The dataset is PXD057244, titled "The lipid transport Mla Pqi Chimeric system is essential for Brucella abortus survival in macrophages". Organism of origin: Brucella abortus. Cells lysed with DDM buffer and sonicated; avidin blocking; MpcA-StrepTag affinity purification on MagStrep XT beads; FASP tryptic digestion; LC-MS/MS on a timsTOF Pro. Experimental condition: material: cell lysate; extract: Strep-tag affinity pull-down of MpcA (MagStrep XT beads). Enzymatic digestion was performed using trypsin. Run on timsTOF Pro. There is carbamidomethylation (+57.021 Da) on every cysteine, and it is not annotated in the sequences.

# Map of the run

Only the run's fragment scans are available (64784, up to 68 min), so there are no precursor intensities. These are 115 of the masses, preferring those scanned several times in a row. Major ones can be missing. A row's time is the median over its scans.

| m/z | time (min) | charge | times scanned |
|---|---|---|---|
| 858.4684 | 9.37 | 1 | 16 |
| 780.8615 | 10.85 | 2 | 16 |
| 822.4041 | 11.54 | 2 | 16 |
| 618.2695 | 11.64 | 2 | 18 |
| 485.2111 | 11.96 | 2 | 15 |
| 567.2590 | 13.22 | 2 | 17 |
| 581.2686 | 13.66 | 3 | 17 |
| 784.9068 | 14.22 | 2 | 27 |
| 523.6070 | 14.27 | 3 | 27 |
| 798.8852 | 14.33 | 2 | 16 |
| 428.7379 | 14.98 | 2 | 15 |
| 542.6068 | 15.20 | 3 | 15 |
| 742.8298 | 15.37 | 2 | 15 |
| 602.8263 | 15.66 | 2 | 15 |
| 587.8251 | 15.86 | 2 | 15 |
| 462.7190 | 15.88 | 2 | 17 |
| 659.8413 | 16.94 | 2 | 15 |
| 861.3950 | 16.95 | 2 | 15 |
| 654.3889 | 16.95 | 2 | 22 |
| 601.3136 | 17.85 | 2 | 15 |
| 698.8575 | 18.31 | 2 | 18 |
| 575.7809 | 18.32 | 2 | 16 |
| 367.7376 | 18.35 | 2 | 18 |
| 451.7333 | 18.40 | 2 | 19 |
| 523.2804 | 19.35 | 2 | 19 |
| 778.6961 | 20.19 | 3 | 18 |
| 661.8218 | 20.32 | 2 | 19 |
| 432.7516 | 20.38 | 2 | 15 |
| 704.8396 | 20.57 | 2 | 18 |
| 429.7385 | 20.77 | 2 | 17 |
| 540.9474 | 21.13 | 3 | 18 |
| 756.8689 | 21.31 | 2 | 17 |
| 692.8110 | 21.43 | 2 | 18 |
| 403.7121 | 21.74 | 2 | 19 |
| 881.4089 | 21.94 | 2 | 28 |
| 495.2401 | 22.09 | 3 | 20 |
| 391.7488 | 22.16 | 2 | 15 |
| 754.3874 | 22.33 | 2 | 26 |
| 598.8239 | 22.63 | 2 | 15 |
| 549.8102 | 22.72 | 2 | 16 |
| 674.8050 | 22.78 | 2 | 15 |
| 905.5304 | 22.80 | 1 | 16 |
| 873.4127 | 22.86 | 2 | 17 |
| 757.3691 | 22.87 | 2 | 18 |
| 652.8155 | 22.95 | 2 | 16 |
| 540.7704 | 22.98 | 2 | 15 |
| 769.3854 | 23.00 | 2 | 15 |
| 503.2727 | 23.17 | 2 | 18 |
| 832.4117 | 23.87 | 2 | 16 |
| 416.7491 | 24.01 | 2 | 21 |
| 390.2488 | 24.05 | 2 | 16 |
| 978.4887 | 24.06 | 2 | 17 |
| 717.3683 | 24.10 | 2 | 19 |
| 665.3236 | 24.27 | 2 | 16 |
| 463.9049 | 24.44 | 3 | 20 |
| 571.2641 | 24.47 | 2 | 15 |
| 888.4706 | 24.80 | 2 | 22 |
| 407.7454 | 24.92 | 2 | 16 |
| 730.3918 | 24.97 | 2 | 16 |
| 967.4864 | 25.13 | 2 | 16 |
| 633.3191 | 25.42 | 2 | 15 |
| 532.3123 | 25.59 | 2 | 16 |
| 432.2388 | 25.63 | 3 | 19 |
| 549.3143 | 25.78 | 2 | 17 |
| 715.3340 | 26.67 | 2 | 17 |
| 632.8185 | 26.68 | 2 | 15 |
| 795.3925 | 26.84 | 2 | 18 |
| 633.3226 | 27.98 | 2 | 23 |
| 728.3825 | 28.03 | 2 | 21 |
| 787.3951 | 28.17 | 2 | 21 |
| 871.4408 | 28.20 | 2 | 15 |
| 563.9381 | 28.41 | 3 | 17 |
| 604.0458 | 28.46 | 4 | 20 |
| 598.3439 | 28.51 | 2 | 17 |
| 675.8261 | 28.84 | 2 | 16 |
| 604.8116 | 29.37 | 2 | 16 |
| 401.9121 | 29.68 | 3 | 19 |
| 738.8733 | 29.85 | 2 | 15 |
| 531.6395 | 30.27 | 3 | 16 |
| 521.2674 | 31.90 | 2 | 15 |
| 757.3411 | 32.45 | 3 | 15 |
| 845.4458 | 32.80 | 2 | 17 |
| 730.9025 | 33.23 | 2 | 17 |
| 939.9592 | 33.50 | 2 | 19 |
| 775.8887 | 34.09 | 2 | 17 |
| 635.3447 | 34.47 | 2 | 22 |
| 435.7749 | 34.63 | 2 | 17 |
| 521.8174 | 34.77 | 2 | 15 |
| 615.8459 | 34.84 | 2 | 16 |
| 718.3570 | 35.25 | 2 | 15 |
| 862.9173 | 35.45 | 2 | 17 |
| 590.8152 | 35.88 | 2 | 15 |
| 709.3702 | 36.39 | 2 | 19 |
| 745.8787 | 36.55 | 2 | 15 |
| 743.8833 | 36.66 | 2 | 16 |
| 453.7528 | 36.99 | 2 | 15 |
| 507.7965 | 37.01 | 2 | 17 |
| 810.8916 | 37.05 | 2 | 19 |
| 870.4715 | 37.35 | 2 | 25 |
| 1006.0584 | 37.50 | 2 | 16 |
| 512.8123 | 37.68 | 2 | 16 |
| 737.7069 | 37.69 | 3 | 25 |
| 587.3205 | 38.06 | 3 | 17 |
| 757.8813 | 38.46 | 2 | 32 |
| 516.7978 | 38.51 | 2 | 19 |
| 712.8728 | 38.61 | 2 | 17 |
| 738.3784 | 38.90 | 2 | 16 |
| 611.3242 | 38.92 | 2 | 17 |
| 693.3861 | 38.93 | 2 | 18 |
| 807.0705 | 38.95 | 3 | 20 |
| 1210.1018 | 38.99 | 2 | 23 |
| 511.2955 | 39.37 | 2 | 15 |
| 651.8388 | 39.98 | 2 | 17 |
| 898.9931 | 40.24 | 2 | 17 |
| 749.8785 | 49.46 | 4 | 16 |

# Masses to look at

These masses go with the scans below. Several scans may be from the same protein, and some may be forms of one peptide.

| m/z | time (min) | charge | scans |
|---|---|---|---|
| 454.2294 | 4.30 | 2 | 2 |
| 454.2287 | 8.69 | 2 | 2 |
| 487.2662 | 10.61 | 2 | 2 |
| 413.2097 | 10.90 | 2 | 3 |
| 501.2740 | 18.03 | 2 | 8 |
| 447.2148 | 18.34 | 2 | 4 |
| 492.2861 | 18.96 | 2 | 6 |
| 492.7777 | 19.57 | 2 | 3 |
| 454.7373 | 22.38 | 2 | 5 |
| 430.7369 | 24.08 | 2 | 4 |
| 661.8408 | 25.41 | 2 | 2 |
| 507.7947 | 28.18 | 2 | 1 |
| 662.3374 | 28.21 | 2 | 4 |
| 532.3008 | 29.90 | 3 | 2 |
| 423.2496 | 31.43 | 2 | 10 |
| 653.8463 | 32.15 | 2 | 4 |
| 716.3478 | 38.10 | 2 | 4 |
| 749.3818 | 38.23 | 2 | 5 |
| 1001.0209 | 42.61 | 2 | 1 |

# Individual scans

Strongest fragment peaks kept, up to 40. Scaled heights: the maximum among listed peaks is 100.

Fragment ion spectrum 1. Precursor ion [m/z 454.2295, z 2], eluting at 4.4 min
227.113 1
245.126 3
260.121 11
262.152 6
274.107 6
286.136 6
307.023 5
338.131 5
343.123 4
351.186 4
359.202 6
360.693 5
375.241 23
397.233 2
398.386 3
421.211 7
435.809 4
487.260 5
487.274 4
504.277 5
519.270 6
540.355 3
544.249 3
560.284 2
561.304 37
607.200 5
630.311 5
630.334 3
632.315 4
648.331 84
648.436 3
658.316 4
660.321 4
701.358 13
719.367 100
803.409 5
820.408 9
Possible identities:
1. STWLSGEK - 85%
Peak assignments: 719.367 -> y(6)+; 701.358 -> y(6)-H2O+; 820.408 -> y(7)+; 803.409 -> y(7)-NH3+; 351.186 -> y(6)-H2O++; 632.315 -> b(6)+

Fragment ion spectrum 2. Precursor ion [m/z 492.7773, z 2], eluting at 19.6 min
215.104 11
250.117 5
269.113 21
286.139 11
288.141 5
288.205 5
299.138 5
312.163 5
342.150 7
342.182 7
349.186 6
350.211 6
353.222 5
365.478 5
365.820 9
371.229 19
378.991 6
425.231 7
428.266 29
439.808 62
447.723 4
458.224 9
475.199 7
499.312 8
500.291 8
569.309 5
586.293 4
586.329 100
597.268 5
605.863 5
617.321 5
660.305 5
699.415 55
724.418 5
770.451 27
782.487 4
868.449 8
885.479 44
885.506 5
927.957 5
Possible identities:
1. VN(deam)AISAGPVR - 99%
Peak assignments: 586.329 -> y(6)+; 699.415 -> y(7)+; 885.479 -> y(9)+; 428.266 -> y(4)+; 770.451 -> y(8)+; 269.113 -> b(3)-NH3+; 286.139 -> b(3)+; 215.104 -> b(2)+; 868.449 -> y(9)-NH3+; 350.211 -> y(7)++; 569.309 -> y(6)-NH3+

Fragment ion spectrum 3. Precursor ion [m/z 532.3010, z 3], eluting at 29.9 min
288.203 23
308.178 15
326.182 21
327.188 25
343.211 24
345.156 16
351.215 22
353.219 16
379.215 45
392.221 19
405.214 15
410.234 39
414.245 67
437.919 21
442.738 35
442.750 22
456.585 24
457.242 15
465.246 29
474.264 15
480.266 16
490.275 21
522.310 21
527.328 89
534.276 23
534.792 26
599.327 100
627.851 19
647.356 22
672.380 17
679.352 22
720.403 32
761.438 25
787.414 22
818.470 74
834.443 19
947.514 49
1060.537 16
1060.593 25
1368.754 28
Possible identities:
1. GVAGLHLEGPHLAPAR - 99%
Peak assignments: 599.327 -> y(11)++; 527.328 -> y(5)+; 818.470 -> y(8)+; 414.245 -> y(4)+; 947.514 -> y(9)+; 465.246 -> y(9)-H2O++; 534.792 -> b(11)++; 761.438 -> y(7)+; 1060.593 -> y(10)+; 343.211 -> y(3)+; 647.356 -> y(6)-NH3+; 326.182 -> y(3)-NH3+; 834.443 -> b(9)+; 353.219 -> internal LAPA; 474.264 -> y(9)++; 457.242 -> b(10)-H2O++

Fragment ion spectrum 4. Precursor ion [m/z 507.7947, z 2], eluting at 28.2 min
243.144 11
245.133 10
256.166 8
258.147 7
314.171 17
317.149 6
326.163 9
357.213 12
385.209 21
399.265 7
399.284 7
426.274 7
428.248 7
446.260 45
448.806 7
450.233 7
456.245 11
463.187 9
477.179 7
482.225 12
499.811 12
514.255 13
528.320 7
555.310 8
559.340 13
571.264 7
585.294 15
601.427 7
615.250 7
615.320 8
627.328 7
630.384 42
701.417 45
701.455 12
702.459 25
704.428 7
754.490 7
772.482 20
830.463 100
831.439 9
Possible identities:
1. AIEAAIEAVK - 99%
Peak assignments: 830.463 -> y(8)+; 701.417 -> y(7)+; 446.260 -> y(4)+; 630.384 -> y(6)+; 385.209 -> b(4)+; 314.171 -> b(3)+; 559.340 -> y(5)+; 357.213 -> a(4)+; 456.245 -> b(5)+; 256.166 -> internal AAI; 428.248 -> y(4)-H2O+

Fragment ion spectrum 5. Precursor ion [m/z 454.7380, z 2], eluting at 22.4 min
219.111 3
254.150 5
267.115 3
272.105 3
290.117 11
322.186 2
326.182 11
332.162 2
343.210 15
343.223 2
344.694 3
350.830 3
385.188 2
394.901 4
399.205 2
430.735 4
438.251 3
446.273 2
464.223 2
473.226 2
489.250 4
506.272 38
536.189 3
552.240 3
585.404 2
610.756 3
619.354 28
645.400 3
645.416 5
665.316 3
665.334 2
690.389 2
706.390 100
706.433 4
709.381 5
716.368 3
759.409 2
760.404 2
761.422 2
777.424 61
Possible identities:
1. MASLYPAR - 99%
Peak assignments: 706.390 -> y(6)+; 777.424 -> y(7)+; 506.272 -> y(4)+; 619.354 -> y(5)+; 343.210 -> y(3)+; 290.117 -> b(3)+; 326.182 -> y(3)-NH3+; 489.250 -> y(4)-NH3+; 272.105 -> b(3)-H2O+; 344.694 -> y(6)-H2O++; 760.404 -> y(7)-NH3+; 332.162 -> internal YPA; 759.409 -> y(7)-H2O+; 385.188 -> b(4)-H2O+

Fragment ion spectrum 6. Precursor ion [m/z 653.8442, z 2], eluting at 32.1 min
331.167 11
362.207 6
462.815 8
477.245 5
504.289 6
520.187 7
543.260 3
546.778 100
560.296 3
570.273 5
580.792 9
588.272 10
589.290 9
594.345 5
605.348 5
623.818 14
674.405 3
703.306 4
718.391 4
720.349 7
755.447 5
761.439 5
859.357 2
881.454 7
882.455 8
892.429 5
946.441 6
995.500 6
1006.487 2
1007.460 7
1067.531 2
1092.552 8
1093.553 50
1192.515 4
Possible identities:
1. TIPNYNVMGVAK - 90%
Peak assignments: 546.778 -> y(10)++; 1092.552 -> y(10)+; 881.454 -> y(8)+; 995.500 -> y(9)+; 718.391 -> y(7)+

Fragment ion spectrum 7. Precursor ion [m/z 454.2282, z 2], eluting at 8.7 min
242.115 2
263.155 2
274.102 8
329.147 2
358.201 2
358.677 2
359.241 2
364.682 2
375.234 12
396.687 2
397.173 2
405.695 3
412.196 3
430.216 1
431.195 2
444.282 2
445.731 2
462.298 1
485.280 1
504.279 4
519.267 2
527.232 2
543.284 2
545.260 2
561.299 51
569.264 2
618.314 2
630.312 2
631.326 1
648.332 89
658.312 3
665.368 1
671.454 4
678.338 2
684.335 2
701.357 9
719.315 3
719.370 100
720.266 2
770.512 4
Possible identities:
1. STWLSGEK - 55%
Peak assignments: 719.370 -> y(6)+; 701.357 -> y(6)-H2O+; 274.102 -> internal SGE

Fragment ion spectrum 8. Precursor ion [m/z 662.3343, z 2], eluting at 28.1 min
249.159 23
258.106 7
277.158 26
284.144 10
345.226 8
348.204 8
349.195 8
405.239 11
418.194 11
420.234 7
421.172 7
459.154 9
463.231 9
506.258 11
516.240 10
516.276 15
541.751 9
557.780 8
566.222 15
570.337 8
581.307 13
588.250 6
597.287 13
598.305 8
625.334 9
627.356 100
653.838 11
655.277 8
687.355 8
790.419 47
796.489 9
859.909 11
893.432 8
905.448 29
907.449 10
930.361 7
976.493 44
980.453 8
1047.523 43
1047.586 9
Possible identities:
1. YLAADYGPQGIR - 90%
Peak assignments: 627.356 -> y(6)+; 790.419 -> y(7)+; 976.493 -> y(9)+; 1047.523 -> y(10)+; 905.448 -> y(8)+; 277.158 -> b(2)+; 249.159 -> a(2)+; 516.240 -> b(5)-H2O+; 345.226 -> y(3)+; 570.337 -> y(5)+; 421.172 -> internal AADY

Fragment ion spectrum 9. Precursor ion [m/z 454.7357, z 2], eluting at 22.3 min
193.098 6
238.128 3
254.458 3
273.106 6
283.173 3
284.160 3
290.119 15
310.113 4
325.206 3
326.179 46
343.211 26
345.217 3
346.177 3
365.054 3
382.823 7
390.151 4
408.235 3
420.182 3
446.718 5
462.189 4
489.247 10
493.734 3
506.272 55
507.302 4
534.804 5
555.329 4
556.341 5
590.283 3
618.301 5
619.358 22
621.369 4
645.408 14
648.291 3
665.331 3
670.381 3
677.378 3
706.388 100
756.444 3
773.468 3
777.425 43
The same precursor as scan 5 and at about the same time. Recurring here: scan 5's b(3)+, y(3)+, y(4)+, y(5)+, y(6)+ and y(7)+.
Possible identities:
1. MASLYPAR - 99%
Peak assignments: 706.388 -> y(6)+; 506.272 -> y(4)+; 326.179 -> y(3)-NH3+; 777.425 -> y(7)+; 343.211 -> y(3)+; 619.358 -> y(5)+; 290.119 -> b(3)+; 489.247 -> y(4)-NH3+

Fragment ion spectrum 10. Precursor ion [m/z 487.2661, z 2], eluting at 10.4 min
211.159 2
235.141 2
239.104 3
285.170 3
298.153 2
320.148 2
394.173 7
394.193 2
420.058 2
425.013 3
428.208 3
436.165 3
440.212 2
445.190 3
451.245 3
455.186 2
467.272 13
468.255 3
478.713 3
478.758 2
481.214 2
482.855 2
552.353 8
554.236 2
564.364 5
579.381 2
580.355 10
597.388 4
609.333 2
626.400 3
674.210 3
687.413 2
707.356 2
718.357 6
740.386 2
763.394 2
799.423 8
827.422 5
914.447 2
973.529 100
Possible identities:
1. RVPGGICSK - 99%
Peak assignments: 973.529 -> p+; 467.272 -> b(5)+; 580.355 -> b(6)+; 799.423 -> y(8)-H2O+; 394.173 -> y(3)+; 718.357 -> y(7)+; 827.422 -> b(8)+; 478.758 -> p-NH3++; 740.386 -> b(7)+

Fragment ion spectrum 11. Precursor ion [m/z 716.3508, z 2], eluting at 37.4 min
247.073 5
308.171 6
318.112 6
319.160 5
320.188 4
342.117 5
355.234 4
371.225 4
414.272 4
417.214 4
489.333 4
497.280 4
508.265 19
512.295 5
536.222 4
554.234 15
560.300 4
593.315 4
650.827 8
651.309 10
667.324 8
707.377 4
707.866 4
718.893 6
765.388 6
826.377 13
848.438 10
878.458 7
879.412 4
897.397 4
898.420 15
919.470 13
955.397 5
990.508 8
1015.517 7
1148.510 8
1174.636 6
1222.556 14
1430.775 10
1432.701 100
Possible identities:
1. MDAVHLDDGLFAK - 99%
Peak assignments: 508.265 -> y(9)++; 554.234 -> b(5)+; 667.324 -> b(6)+; 650.827 -> y(12)++; 1015.517 -> y(9)+; 878.458 -> y(8)+; 765.388 -> y(7)+; 308.171 -> internal AVH; 318.112 -> b(3)+; 247.073 -> b(2)+; 593.315 -> y(11)++; 536.222 -> b(5)-H2O+
Likely also present: GVTLAAASTLDGDLK, charge 2, m/z 716.39; its peaks: 371.225 -> b(4)+; 848.438 -> y(8)+; 919.470 -> y(9)+; 990.508 -> y(10)+; 1174.636 -> y(12)+

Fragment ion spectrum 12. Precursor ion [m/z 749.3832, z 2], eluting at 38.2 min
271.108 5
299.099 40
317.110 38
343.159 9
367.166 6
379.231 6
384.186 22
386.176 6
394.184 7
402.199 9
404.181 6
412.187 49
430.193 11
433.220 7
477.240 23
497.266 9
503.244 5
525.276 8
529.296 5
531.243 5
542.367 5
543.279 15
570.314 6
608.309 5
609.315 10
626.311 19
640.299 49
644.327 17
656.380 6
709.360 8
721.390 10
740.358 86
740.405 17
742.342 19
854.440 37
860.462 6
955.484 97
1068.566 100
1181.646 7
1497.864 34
Possible identities:
1. DGGSILTLTYGGSTR - 90%
Peak assignments: 1068.566 -> y(10)+; 955.484 -> y(9)+; 412.187 -> b(5)-H2O+; 640.299 -> y(6)+; 299.099 -> b(4)-H2O+; 317.110 -> b(4)+; 854.440 -> y(8)+; 477.240 -> y(5)+; 626.311 -> b(7)-H2O+; 644.327 -> b(7)+; 543.279 -> b(6)+; 430.193 -> b(5)+; 402.199 -> a(5)+; 525.276 -> b(6)-H2O+; 1181.646 -> y(11)+

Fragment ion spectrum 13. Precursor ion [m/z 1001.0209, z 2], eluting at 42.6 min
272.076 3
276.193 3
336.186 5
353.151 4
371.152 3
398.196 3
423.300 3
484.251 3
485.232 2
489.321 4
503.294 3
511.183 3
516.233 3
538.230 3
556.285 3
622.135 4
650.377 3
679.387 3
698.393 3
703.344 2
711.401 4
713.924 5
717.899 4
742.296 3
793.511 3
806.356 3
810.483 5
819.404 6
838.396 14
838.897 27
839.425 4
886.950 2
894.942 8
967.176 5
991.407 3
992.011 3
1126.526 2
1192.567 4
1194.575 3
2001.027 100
Possible identities:
1. LVLPDGTIAGSDLDMASAVR - 90%
Peak assignments: 2001.027 -> p+; 838.897 -> y(17)++ isotope; 838.396 -> y(17)++; 894.942 -> y(18)++; 1192.567 -> y(12)+; 423.300 -> b(4)+; 992.011 -> p-H2O++; 503.294 -> y(5)+

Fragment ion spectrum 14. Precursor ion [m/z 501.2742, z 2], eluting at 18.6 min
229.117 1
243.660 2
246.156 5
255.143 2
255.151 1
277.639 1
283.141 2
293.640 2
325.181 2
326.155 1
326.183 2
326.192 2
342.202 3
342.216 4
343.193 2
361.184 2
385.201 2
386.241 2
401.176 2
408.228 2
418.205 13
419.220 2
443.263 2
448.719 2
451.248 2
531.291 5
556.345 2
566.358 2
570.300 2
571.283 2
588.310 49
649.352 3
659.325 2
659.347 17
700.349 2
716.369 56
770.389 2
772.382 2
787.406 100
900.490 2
Possible identities:
1. TLAGAGIGDAR - 99%
Peak assignments: 787.406 -> y(9)+; 716.369 -> y(8)+; 588.310 -> y(6)+; 659.347 -> y(7)+; 418.205 -> y(4)+; 531.291 -> y(5)+; 246.156 -> y(2)+; 571.283 -> y(6)-NH3+; 385.201 -> y(9)-H2O++; 570.300 -> y(6)-H2O+; 401.176 -> y(4)-NH3+; 900.490 -> y(10)+; 361.184 -> y(3)+

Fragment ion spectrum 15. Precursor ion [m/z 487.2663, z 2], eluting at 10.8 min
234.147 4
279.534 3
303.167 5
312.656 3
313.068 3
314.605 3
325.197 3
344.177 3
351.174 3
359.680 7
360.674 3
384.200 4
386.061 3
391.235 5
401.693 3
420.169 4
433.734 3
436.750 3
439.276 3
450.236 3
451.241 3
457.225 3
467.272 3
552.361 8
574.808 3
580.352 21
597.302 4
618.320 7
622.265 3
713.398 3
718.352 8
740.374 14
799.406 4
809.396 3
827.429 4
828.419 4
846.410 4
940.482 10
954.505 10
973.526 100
Same precursor as scan 10 and at about the same time. Shared peaks include that scan's b(5)+, b(6)+, b(7)+, b(8)+ and y(7)+.
Possible identities:
1. RVPGGICSK - 99%
Peak assignments: 973.526 -> p+; 580.352 -> b(6)+; 740.374 -> b(7)+; 552.361 -> a(6)+; 718.352 -> y(7)+; 359.680 -> y(7)++; 799.406 -> y(8)-H2O+; 827.429 -> b(8)+; 234.147 -> y(2)+; 439.276 -> a(5)+; 467.272 -> b(5)+; 809.396 -> b(8)-H2O+

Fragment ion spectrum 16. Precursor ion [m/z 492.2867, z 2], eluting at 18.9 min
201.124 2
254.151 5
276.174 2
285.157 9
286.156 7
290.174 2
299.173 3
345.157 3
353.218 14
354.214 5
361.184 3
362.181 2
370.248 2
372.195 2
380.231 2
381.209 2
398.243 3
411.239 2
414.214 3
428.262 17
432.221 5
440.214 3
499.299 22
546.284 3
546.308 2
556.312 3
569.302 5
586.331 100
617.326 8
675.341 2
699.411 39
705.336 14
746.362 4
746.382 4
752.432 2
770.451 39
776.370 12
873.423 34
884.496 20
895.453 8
Compared with scan 2, this peptide measures about 0.98 Da lighter. Recurring here: scan 2's y(4)+, y(6)+, y(7)+ and y(8)+. Moved by the same mass: scan 2's b(3)+ to 285.157, y(9)+ to 884.496.
Possible identities:
1. VNAISAGPVR - 99%
Peak assignments: 586.331 -> y(6)+; 770.451 -> y(8)+; 699.411 -> y(7)+; 499.299 -> y(5)+; 884.496 -> y(9)+; 428.262 -> y(4)+; 285.157 -> b(3)+; 354.214 -> y(3)-NH3+; 254.151 -> internal GPV; 569.302 -> y(6)-NH3+; 299.173 -> internal NAI; 556.312 -> b(6)+; 398.243 -> b(4)+; 201.124 -> internal IS; 411.239 -> y(4)-NH3+; 380.231 -> b(4)-H2O+; 381.209 -> b(4)-NH3+; 752.432 -> y(8)-H2O+; 370.248 -> a(4)+

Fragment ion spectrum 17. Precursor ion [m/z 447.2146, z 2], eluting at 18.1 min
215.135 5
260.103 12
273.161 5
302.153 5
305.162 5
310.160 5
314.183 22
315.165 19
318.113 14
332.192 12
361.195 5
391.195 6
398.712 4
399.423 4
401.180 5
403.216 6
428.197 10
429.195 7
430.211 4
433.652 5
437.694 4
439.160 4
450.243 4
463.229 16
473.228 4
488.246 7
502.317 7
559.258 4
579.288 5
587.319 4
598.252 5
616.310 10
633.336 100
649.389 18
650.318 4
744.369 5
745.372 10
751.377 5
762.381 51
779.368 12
Possible identities:
1. MEGLMQGK - 99%
Peak assignments: 633.336 -> y(6)+; 762.381 -> y(7)+; 314.183 -> y(3)-H2O+; 315.165 -> y(3)-NH3+; 463.229 -> y(4)+; 318.113 -> b(3)+; 332.192 -> y(3)+; 616.310 -> y(6)-NH3+; 302.153 -> internal GLM; 744.369 -> y(7)-H2O+; 430.211 -> internal GLMQ

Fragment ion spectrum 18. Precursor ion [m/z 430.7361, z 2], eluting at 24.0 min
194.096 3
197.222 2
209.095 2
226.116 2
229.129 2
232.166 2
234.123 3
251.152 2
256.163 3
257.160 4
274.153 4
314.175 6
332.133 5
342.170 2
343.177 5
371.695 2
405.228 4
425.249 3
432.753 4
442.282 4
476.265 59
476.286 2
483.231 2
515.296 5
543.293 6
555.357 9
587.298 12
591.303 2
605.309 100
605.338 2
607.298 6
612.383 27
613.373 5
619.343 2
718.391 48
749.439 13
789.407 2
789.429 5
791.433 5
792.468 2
Possible identities:
1. AALEAMVR - 99%
Peak assignments: 605.309 -> y(5)+; 476.265 -> y(4)+; 718.391 -> y(6)+; 587.298 -> y(5)-H2O+; 789.429 -> y(7)+; 405.228 -> y(3)+; 257.160 -> y(2)-NH3+; 256.163 -> b(3)+

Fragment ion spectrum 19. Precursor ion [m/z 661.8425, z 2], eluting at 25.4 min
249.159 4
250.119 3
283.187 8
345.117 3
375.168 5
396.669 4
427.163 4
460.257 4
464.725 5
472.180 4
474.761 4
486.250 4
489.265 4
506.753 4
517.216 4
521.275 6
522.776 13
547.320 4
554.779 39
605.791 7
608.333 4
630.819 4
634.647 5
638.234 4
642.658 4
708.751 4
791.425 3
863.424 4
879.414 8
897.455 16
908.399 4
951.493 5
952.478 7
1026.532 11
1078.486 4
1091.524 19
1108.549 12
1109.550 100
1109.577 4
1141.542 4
Relative to scan 6, the neutral mass is about 16.00 Da heavier. Shifted by that mass, divided by the ion's charge: scan 6's y(8)+ to 897.455, y(10)+ to 1108.549, y(10)++ to 554.779.
Possible identities:
1. TIPNYNVM(ox)GVAK - 90%
Peak assignments: 554.779 -> y(10)++; 1091.524 -> y(10)-NH3+; 897.455 -> y(8)+; 522.776 -> y(10)-CH4SO++; 1108.549 -> y(10)+; 521.275 -> y(5)+; 375.168 -> internal PNY

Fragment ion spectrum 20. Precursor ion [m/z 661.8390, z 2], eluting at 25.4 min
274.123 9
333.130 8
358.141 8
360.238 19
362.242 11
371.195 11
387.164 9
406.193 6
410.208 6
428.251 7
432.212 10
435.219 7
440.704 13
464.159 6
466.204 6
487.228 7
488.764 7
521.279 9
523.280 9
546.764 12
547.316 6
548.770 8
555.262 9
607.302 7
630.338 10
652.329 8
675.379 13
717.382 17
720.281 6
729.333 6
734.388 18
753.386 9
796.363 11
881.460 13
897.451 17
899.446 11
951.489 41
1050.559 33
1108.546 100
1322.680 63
The same precursor as scan 19 and at about the same time. The peaks in common include scan 19's y(5)+, y(8)+ and y(10)+.
Possible identities:
1. TIPNYNVM(ox)GVAK - 90%
Peak assignments: 1108.546 -> y(10)+; 1322.680 -> p+; 734.388 -> y(7)+; 897.451 -> y(8)+; 521.279 -> y(5)+

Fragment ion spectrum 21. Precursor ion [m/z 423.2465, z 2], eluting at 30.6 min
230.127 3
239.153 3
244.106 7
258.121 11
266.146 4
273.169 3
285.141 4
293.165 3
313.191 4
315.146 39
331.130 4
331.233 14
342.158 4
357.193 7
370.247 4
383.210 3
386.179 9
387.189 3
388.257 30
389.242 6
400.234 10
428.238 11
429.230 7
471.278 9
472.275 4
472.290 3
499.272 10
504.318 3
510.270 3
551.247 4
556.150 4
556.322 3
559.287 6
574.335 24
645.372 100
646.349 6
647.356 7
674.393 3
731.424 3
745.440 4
Possible identities:
1. SLAWGIAK - 65%
2. SIAWGIAK - 35%
Leucine and isoleucine cannot be told apart here.
Peak assignments, assuming the first: 645.372 -> y(6)+; 315.146 -> internal AWG; 388.257 -> y(4)+; 574.335 -> y(5)+; 331.233 -> y(3)+; 357.193 -> internal WGI; 244.106 -> internal WG; 370.247 -> y(4)-H2O+

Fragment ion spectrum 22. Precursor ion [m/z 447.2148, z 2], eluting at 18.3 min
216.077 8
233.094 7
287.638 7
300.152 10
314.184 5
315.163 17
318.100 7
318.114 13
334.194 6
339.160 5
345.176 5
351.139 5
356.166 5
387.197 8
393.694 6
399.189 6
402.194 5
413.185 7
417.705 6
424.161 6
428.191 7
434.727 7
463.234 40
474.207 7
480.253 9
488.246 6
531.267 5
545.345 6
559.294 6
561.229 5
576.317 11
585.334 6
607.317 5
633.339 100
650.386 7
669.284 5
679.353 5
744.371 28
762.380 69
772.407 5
Same precursor as scan 17 and at about the same time. Recurring here: that scan's b(3)+, y(4)+, y(6)+ and y(7)+.
Possible identities:
1. MEGLMQGK - 99%
Peak assignments: 633.339 -> y(6)+; 762.380 -> y(7)+; 463.234 -> y(4)+; 744.371 -> y(7)-H2O+; 315.163 -> y(3)-NH3+; 318.114 -> b(3)+; 576.317 -> y(5)+; 233.094 -> a(2)+; 413.185 -> b(4)-H2O+; 559.294 -> y(5)-NH3+; 314.184 -> y(3)-H2O+

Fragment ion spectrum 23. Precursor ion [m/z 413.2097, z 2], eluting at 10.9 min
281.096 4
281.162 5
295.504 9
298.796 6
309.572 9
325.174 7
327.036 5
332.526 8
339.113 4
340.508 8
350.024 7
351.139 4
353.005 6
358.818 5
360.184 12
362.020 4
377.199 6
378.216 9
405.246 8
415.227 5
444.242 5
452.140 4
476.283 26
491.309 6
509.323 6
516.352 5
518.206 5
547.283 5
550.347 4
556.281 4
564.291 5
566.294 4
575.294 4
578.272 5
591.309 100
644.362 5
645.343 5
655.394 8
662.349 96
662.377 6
Possible identities:
1. YADVTTR - 95%
Peak assignments: 591.309 -> y(5)+; 662.349 -> y(6)+; 476.283 -> y(4)+; 360.184 -> y(3)-NH3+

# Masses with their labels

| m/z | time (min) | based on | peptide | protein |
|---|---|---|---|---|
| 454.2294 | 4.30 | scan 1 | STWLSGEK | nagA |
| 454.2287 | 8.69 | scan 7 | STWLSGEK (uncertain) | nagA, if the peptide is right |
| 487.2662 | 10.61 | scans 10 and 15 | RVPGGICSK | nagA |
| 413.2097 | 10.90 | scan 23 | YADVTTR | fabI-2 |
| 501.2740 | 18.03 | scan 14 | TLAGAGIGDAR | fabI-2 |
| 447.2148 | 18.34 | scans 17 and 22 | MEGLMQGK | fabI-2 |
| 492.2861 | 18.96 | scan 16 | VNAISAGPVR | fabI-2 |
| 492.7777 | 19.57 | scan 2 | VN(deam)AISAGPVR | fabI-2 |
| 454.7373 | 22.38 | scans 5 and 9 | MASLYPAR | nagA |
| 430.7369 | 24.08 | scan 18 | AALEAMVR | fabI-2 |
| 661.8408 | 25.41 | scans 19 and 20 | TIPNYNVM(ox)GVAK | fabI-2 |
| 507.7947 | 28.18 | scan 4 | AIEAAIEAVK | nagA |
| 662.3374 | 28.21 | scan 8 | YLAADYGPQGIR | fabI-2 |
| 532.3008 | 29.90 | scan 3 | GVAGLHLEGPHLAPAR | nagA |
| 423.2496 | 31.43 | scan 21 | SLAWGIAK (I or L uncertain) | fabI-2 |
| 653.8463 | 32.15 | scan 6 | TIPNYNVMGVAK | fabI-2 |
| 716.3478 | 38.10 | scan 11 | MDAVHLDDGLFAK | nagA |
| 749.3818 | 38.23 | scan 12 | DGGSILTLTYGGSTR | fabI-2 |
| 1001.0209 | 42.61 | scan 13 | LVLPDGTIAGSDLDMASAVR | nagA |

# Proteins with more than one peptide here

- Scans 1, 3, 4, 5, 9, 10, 11, 13 and 15: 7 peptides of NagA, N-acetylglucosamine-6-phosphate deacetylase (nagA, Q579D0). These scans cover residues 110-119, 123-138, 297-325, 341-348 and 364-384 of its 388 residues. Scan 7 may belong here too.
- Scans 2, 6, 8, 12, 14, 16, 17, 18, 19, 20, 21, 22 and 23: 9 peptides of Enoyl-[acyl-carrier-protein] reductase [NADH] (fabI-2, Q57A95). These scans cover residues 1-8, 20-27, 105-111 and 138-205 of its 272 residues.